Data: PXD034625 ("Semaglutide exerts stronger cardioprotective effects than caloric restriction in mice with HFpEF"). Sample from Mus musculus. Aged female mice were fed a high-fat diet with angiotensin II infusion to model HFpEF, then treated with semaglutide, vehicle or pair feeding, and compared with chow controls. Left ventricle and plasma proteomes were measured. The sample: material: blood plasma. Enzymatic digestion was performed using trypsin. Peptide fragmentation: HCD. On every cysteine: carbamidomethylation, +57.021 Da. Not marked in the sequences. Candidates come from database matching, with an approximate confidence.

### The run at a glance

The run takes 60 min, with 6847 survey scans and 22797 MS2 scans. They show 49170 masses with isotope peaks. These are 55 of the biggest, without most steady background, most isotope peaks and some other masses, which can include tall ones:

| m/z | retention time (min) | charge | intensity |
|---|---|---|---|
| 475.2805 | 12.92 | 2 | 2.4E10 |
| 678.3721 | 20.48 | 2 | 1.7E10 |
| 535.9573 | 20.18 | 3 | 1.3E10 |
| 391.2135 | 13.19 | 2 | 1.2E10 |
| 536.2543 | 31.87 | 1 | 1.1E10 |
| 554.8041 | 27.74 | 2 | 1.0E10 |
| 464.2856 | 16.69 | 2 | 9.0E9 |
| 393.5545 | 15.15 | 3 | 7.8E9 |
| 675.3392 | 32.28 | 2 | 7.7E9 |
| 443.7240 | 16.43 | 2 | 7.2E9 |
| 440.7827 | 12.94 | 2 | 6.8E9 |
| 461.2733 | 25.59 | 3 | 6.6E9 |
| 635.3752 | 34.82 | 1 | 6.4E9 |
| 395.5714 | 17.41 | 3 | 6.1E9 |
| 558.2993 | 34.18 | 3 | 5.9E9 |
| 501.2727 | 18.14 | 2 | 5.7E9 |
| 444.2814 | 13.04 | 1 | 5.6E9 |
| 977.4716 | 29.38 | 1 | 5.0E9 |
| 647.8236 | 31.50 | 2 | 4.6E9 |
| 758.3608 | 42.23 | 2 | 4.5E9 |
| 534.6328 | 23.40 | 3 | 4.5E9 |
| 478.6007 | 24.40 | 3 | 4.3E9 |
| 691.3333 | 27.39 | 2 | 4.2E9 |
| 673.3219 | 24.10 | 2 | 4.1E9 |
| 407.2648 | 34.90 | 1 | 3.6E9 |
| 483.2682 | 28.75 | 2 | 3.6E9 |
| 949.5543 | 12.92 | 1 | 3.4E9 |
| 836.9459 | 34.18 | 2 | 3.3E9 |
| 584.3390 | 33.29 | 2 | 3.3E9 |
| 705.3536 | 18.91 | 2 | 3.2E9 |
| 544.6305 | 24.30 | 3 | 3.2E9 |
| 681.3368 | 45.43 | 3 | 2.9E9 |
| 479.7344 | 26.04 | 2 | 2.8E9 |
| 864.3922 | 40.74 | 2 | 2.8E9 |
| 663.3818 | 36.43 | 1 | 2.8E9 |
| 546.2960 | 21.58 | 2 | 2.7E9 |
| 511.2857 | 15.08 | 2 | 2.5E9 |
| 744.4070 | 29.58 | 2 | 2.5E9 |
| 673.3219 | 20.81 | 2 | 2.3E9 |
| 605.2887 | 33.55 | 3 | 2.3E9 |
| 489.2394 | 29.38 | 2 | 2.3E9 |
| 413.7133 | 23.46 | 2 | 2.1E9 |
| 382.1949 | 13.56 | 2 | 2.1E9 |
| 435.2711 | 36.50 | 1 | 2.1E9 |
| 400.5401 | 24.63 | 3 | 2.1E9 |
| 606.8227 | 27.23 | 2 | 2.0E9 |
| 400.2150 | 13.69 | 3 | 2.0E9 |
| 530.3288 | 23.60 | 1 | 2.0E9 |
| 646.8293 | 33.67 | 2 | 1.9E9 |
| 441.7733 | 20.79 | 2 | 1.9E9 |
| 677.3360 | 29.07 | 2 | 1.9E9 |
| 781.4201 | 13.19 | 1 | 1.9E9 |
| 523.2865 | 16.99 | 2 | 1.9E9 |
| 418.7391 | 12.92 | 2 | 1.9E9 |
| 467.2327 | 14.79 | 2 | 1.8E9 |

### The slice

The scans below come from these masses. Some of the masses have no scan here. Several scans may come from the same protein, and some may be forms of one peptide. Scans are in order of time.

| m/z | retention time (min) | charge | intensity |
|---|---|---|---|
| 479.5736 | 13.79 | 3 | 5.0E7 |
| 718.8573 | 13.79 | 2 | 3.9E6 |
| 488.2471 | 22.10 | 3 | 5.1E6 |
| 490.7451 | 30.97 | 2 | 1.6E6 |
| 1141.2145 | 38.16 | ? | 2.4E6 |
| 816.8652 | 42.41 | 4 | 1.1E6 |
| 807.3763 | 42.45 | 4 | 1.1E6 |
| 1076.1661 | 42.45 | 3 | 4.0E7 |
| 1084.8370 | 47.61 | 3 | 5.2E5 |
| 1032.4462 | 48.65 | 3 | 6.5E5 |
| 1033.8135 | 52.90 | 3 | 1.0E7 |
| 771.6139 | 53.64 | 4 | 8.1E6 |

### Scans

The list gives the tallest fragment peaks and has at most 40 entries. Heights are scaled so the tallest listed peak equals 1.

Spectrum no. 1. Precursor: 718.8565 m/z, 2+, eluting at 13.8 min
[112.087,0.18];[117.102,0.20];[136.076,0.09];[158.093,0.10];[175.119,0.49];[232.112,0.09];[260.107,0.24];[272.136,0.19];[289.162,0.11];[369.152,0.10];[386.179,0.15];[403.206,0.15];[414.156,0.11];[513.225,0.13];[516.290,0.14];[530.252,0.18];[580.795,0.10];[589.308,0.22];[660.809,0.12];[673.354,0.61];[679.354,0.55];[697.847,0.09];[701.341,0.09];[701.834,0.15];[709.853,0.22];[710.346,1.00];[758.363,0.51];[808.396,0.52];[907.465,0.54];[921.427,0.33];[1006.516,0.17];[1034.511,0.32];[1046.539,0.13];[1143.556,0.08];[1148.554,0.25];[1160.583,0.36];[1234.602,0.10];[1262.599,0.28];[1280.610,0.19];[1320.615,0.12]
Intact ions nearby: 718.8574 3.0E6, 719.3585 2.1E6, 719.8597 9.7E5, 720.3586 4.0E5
Assigned peaks: immonium R-NH3 112.087, immonium Y 136.076, y1-NH3 158.093, y1 175.119, a2 232.112, b2 260.107, y2-NH3 272.136, y2 289.162, y3-NH3 386.179, y3 403.206, b4-NH3 513.225, y4 516.290, b4 530.252, y9-NH3(2+) 580.795, y9(2+) 589.308, y10-NH3(2+) 660.809, y5 679.354, parent-H2O(2+) 709.853, parent-NH3(2+) 710.346, b6 758.363, y6 808.396, y7 907.465, b7 921.427, a8 1006.516, b8 1034.511, y8-NH3 1046.539, b9 1148.554, y9-NH3 1160.583, a10 1234.602, b10 1262.599, y10-NH3 1320.615
Possible peptides:
1. VCNRVEYLNNR | 0.99

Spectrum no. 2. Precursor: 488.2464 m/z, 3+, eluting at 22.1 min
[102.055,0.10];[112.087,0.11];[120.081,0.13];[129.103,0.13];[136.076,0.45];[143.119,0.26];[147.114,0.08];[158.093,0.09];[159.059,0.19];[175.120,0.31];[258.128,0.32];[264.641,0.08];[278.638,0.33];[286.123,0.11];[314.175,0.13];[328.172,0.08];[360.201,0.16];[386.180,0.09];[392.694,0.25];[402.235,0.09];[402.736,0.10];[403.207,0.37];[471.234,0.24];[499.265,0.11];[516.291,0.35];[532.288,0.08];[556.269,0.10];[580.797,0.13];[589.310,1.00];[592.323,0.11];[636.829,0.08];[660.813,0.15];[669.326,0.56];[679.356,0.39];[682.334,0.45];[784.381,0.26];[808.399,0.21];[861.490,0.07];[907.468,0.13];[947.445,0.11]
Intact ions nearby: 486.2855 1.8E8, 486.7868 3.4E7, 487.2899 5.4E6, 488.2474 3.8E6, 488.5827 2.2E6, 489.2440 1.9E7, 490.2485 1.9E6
Relative to scan 1, this peptide measures about 26.02 Da heavier. Shared peaks include scan 1's y1, y3, y4, y5, y6, y7 and y9(2+). Moved by the same mass: that scan's b2 to 286.123, b4 to 556.269, b6 to 784.381, b7 to 947.445.
Assigned peaks: immonium E 102.055, immonium R-NH3 112.087, immonium Y 136.076, y1-NH3 158.093, y1 175.120, a2 258.128, b4(2+) 278.638, b2 286.123, b5(2+) 328.172, y3-NH3 386.180, b6(2+) 392.694, y3 403.207, y4-NH3 499.265, y4 516.291, y8(2+) 532.288, b4 556.269, y9-NH3(2+) 580.797, y9(2+) 589.310, y10-NH3(2+) 660.813, y10(2+) 669.326, y5 679.356, b6 784.381, y6 808.399, y7 907.468, b7 947.445
Possible peptides:
1. [Delta:H(2)C(2)]-VCNRVEYLNNR | 0.85

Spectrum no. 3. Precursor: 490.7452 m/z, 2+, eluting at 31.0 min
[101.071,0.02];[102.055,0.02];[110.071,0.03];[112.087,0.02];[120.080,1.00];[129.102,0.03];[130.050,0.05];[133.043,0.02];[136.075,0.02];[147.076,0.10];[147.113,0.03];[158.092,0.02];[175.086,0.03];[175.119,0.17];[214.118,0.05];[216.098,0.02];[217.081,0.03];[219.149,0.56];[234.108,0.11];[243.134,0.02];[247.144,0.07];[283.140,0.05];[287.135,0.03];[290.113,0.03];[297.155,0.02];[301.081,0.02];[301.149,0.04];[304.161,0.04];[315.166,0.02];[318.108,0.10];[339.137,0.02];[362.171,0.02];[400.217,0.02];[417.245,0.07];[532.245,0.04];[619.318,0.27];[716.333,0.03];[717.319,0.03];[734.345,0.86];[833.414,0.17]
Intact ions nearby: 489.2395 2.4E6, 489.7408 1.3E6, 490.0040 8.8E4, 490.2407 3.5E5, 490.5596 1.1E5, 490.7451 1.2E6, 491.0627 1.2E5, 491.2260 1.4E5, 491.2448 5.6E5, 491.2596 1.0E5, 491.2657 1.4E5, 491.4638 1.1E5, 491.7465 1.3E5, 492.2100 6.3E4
Assigned peaks: immonium E 102.055, immonium R-NH3 112.087, immonium F 120.080, y1-NH3 158.092, y1 175.119, a2 219.149, IE internal 243.134, b2 247.144, y2-NH3 287.135, DW[Oxidation]-CO internal 290.113, y2 304.161, DW[Oxidation] internal 318.108, b3 362.171, y3-NH3 400.217, y3 417.245, y4 619.318, y5-H2O 716.333, y5-NH3 717.319, y5 734.345, y6 833.414
Possible peptides:
1. FVDW[Oxidation]IER | 0.90

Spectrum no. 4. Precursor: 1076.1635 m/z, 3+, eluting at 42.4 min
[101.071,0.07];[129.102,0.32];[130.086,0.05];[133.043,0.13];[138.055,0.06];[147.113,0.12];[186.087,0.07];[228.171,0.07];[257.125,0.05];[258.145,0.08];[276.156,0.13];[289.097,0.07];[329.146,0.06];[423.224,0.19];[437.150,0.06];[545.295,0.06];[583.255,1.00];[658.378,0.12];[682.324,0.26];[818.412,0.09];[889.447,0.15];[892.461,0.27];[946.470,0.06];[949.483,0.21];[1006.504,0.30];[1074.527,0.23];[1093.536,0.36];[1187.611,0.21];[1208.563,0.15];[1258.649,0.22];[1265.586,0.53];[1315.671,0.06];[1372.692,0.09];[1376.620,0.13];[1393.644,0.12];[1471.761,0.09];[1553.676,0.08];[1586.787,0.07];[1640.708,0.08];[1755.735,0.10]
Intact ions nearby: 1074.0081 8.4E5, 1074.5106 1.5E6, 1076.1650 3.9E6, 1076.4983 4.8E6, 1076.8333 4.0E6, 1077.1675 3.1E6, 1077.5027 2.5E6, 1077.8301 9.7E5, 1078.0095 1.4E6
Assigned peaks: immonium Q 101.071, y1-H2O 129.102, y1-NH3 130.086, immonium C(cam) 133.043, y1 147.113, GQ internal 186.087, b2 228.171, AGQ internal 257.125, y2-H2O 258.145, y2 276.156, CQ internal 289.097, GGVD internal 329.146, y3 423.224, CFE internal 437.150, b5 545.295, y4 583.255, b6 658.378, y5 682.324, b7 818.412, b8 889.447, y7 892.461, b9 946.470, y8 949.483, y9 1006.504, b10 1074.527, y10 1093.536, b11 1187.611, y11 1208.563, b12 1258.649, y12 1265.586, b13 1315.671, b14 1372.692, y13-NH3 1376.620, y13 1393.644, b15 1471.761, y14 1553.676, b16 1586.787, y15 1640.708, y16 1755.735
Possible peptides:
1. VKSTELCAGQLAGGVDSCQGDSGGPLVCFEK | 0.99

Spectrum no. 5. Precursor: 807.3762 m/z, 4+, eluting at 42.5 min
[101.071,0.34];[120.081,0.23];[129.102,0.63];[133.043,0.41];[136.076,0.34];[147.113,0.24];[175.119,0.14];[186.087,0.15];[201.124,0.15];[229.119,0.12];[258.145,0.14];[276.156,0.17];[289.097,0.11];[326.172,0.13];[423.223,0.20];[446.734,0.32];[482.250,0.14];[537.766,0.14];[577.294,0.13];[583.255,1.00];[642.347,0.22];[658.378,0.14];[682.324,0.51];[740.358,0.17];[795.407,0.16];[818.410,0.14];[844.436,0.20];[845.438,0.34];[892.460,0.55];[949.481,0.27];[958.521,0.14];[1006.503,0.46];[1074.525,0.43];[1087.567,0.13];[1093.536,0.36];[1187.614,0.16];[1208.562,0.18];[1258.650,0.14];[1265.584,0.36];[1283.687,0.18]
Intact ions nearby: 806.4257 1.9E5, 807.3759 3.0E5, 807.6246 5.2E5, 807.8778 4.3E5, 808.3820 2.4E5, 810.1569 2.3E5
The same neutral mass as scan 4, in a different charge state and at about the same time. The peaks in common include that scan's y4, y5, y7, y8, y9, y10, y11 and y12.
Assigned peaks: immonium Q 101.071, immonium F 120.081, y1-H2O 129.102, immonium C(cam) 133.043, y1 147.113, GQ internal 186.087, y2-H2O 258.145, y2 276.156, CQ internal 289.097, y3 423.223, y7(2+) 446.734, b10(2+) 537.766, y4 583.255, b6 658.378, y5 682.324, y6 795.407, b7 818.410, y7 892.460, y8 949.481, y9 1006.503, b10 1074.525, y10 1093.536, b11 1187.614, y11 1208.562, b12 1258.650, y12 1265.584
Possible peptides:
1. VKSTELCAGQLAGGVDSCQGDSGGPLVCFEK | 0.99

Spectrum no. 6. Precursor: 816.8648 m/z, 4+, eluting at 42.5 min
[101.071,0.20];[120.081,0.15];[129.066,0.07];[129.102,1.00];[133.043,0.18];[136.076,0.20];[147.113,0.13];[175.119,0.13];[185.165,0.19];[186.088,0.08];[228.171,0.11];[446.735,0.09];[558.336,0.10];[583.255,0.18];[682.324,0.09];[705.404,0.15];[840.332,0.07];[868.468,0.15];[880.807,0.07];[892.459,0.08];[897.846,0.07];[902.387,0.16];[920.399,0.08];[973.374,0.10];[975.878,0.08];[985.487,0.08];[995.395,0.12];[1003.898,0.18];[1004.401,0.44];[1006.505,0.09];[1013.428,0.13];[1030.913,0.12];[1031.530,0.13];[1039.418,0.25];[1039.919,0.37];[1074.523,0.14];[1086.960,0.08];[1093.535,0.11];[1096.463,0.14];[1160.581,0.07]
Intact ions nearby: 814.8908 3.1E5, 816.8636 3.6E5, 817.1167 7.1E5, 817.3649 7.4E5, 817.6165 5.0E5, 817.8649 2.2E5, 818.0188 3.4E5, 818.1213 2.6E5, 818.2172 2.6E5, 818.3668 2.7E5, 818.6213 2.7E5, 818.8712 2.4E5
Assigned peaks: immonium Q 101.071, immonium F 120.081, y1-H2O 129.102, immonium C(cam) 133.043, y1 147.113, AGG internal 186.088, b2 228.171, y7(2+) 446.735, y4 583.255, y5 682.324, y7 892.459, y19-NH3(2+) 995.395, y19(2+) 1003.898, y19(2+) isotope 1004.401, y9 1006.505, y20-NH3(2+) 1030.913, y20(2+) 1039.418, y20(2+) isotope 1039.919, b10 1074.523, y21-H2O(2+) 1086.960, y10 1093.535
Possible peptides:
1. VKSTELCAGQLAGGVDSCQGDSGGPLVCFEK plus a potassium ion in place of a proton (+37.956 Da), site not determined | 0.40

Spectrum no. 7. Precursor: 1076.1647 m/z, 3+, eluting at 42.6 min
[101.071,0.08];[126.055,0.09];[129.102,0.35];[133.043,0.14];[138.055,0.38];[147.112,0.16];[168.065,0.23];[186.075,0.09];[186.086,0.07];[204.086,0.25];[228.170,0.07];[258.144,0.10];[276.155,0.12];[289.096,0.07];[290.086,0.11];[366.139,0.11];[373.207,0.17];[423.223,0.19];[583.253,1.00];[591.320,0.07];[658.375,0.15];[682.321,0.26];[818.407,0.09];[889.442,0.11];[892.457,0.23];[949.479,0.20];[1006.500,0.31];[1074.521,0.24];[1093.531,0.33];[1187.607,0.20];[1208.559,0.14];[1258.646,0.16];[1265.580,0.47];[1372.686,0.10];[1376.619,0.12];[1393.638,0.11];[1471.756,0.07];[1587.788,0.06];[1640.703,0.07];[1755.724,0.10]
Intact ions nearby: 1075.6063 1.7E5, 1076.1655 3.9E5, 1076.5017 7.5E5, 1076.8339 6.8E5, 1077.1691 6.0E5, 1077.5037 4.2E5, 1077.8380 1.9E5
Same neutral mass as scan 5, at another charge and at about the same time. Shared peaks include that scan's y4, y5, y7, y8, y9, y10, y11 and y12.
Assigned peaks: immonium Q 101.071, y1-H2O 129.102, immonium C(cam) 133.043, y1 147.112, GQ internal 186.086, b2 228.170, y2-H2O 258.144, y2 276.155, CQ internal 289.096, y3 423.223, y4 583.253, b6 658.375, y5 682.321, b7 818.407, b8 889.442, y7 892.457, y8 949.479, y9 1006.500, b10 1074.521, y10 1093.531, b11 1187.607, y11 1208.559, b12 1258.646, y12 1265.580, b14 1372.686, y13-NH3 1376.619, y13 1393.638, b15 1471.756, y15 1640.703, y16 1755.724
Possible peptides:
1. VKSTELCAGQLAGGVDSCQGDSGGPLVCFEK | 0.99

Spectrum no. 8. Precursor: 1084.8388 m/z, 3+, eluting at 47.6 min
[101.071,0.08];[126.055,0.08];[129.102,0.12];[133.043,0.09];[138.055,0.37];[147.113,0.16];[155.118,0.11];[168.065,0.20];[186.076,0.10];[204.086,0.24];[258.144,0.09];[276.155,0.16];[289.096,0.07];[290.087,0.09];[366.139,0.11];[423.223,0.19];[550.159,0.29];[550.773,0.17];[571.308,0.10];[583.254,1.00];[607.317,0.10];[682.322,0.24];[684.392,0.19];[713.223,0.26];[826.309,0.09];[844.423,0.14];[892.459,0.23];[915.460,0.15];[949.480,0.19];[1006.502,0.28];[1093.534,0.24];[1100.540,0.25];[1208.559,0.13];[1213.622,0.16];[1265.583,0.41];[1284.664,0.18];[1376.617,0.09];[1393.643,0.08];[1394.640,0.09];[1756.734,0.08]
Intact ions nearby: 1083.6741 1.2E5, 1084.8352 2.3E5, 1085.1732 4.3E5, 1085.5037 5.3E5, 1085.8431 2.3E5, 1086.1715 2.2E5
Relative to scan 5, the neutral mass is about 26.02 Da heavier. Recurring here: scan 5's y4, y5, y7, y8, y9, y10, y11 and y12. Moved by the same mass, divided by the ion's charge: that scan's b6 to 684.392, b7 to 844.423, b10 to 1100.540, b10(2+) to 550.773, b11 to 1213.622.
Assigned peaks: immonium Q 101.071, y1-H2O 129.102, immonium C(cam) 133.043, y1 147.113, y2-H2O 258.144, y2 276.155, CQ internal 289.096, y3 423.223, b10(2+) 550.773, b5 571.308, y4 583.254, b11(2+) 607.317, y5 682.322, b6 684.392, b7 844.423, y7 892.459, b8 915.460, y8 949.480, y9 1006.502, y10 1093.534, b10 1100.540, y11 1208.559, b11 1213.622, y12 1265.583, b12 1284.664, y13-NH3 1376.617, y13 1393.643, y13 isotope 1394.640
Possible peptides:
1. [Delta:H(2)C(2)]-VKSTELCAGQLAGGVDSCQGDSGGPLVCFEK | 0.65

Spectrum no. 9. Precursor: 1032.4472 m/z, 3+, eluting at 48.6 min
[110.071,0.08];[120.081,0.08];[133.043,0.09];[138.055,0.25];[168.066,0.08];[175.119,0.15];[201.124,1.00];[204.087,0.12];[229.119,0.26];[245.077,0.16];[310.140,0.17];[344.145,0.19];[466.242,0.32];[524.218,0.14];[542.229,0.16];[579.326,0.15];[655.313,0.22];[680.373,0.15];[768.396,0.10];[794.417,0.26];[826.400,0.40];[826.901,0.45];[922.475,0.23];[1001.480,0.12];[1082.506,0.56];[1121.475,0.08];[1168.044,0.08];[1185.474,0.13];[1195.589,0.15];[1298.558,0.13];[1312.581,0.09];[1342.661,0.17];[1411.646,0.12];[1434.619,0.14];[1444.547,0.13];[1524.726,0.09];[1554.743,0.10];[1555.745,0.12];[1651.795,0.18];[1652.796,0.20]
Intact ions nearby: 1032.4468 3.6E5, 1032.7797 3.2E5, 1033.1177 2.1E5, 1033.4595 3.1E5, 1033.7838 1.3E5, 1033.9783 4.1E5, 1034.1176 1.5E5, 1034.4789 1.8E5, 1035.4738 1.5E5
Assigned peaks: immonium H 110.071, immonium F 120.081, immonium C(cam) 133.043, y1 175.119, a2 201.124, b2 229.119, DE internal 245.077, PPD internal 310.140, b3 344.145, y4 466.242, y5 579.326, y6 680.373, y7 794.417, y14(2+) 826.400, y14(2+) isotope 826.901, y8 922.475, y9 1082.506, y10 1195.589, y11 1342.661, b12 1444.547, y13 1554.743, y13 isotope 1555.745, y14 1651.795, y14 isotope 1652.796
Possible peptides:
1. DIDECETGIHNCPPDFICQNTLGSFR | 0.99

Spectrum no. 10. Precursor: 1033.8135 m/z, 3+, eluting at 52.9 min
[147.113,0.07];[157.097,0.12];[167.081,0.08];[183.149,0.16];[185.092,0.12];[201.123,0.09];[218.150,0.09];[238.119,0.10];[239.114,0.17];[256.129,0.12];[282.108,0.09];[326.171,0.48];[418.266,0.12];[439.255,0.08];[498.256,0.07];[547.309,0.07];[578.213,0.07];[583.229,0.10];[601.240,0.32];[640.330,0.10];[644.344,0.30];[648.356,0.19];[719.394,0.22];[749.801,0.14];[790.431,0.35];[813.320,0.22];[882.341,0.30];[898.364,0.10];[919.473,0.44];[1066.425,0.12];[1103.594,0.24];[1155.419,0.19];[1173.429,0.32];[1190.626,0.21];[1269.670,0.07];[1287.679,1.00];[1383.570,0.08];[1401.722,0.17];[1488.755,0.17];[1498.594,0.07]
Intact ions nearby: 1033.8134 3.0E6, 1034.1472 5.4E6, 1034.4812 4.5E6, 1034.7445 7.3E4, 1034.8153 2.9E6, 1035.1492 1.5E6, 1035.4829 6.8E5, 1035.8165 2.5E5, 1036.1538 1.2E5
Assigned peaks: y1 147.113, SP-CO internal 157.097, SP-H2O internal 167.081, SP internal 185.092, y2-NH3 201.123, y2 218.150, PSA-H2O internal 238.119, b2 239.114, PSA internal 256.129, PID internal 326.171, y4 418.266, PIDL internal 439.255, PSALE internal 498.256, y5 547.309, b10-H2O(2+) 578.213, b5-H2O 583.229, b5 601.240, PIDLSN internal 640.330, y13(2+) 644.344, y6 648.356, y7 719.394, b13(2+) 749.801, y8 790.431, b7 813.320, b16-NH3(2+) 898.364, y9 919.473, y11 1103.594, b10-H2O 1155.419, b10 1173.429, y12 1190.626, y13-H2O 1269.670, y13 1287.679, b12 1383.570, y14 1401.722, y15 1488.755, b13 1498.594
Possible peptides:
1. THTTCPDCP[Oxidation]SPIDLSNPSALEAATESLAK | 0.70

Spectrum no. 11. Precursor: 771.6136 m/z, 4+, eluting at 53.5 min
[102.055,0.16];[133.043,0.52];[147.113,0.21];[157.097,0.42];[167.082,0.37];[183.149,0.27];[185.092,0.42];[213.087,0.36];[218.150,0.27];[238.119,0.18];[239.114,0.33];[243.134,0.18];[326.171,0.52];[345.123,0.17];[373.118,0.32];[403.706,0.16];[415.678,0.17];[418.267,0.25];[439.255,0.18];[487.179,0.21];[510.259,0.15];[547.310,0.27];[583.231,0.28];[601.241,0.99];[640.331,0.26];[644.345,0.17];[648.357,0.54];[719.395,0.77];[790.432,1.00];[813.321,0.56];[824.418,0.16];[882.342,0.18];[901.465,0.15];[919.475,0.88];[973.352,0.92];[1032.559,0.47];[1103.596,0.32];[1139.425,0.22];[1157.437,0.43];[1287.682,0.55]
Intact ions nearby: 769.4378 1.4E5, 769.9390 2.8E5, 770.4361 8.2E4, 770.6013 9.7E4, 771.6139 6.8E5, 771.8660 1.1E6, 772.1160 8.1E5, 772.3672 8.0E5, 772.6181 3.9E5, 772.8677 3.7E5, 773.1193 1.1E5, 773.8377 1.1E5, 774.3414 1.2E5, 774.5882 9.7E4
Assigned peaks: immonium E 102.055, immonium C(cam) 133.043, y1 147.113, PS-CO internal 157.097, PS-H2O internal 167.082, PS internal 185.092, PD internal 213.087, y2 218.150, b2 239.114, LE internal 243.134, PID internal 326.171, CPS internal 345.123, CPD internal 373.118, y4 418.267, PIDL internal 439.255, b8(2+) 487.179, PSPID internal 510.259, y5 547.310, b5-H2O 583.231, b5 601.241, PIDLSN internal 640.331, y13(2+) 644.345, y6 648.357, y7 719.395, y8 790.432, b7 813.321, y9-H2O 901.465, y9 919.475, b8 973.352, y10 1032.559, y11 1103.596, b10-H2O 1139.425, b10 1157.437, y13 1287.682
Possible peptides:
1. THTTCPDCPSPIDLSNPSALEAATESLAK | 0.99

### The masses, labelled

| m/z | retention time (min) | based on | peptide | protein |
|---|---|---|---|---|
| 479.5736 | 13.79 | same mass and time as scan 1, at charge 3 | VCNRVEYLNNR | Plg |
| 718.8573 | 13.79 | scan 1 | VCNRVEYLNNR | Plg |
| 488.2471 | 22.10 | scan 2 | [Delta:H(2)C(2)]-VCNRVEYLNNR | Plg |
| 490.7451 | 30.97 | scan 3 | FVDW[Oxidation]IER | Plg |
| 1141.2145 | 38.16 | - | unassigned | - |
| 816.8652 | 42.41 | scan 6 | VKSTELCAGQLAGGVDSCQGDSGGPLVCFEK with a potassium ion in place of a proton (+37.956 Da); the site is not settled (only a guess) | Plg, if the peptide is right |
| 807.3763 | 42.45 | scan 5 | VKSTELCAGQLAGGVDSCQGDSGGPLVCFEK | Plg |
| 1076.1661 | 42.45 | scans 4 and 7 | VKSTELCAGQLAGGVDSCQGDSGGPLVCFEK | Plg |
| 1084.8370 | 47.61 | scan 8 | [Delta:H(2)C(2)]-VKSTELCAGQLAGGVDSCQGDSGGPLVCFEK (uncertain) | Plg, if the peptide is right |
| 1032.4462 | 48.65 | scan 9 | DIDECETGIHNCPPDFICQNTLGSFR | Fbln1 (or a close relative) |
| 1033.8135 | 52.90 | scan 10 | THTTCPDCP[Oxidation]SPIDLSNPSALEAATESLAK (uncertain) | Fetub, if the peptide is right |
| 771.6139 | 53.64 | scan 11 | THTTCPDCPSPIDLSNPSALEAATESLAK | Fetub |

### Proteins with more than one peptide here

- Scans 1, 2, 3, 4, 5 and 7: 3 peptides of Plasminogen (Plg, P20918). These scans cover residues 730-771 and 801-807 of its 812 residues. Scans 6 and 8 may belong here too.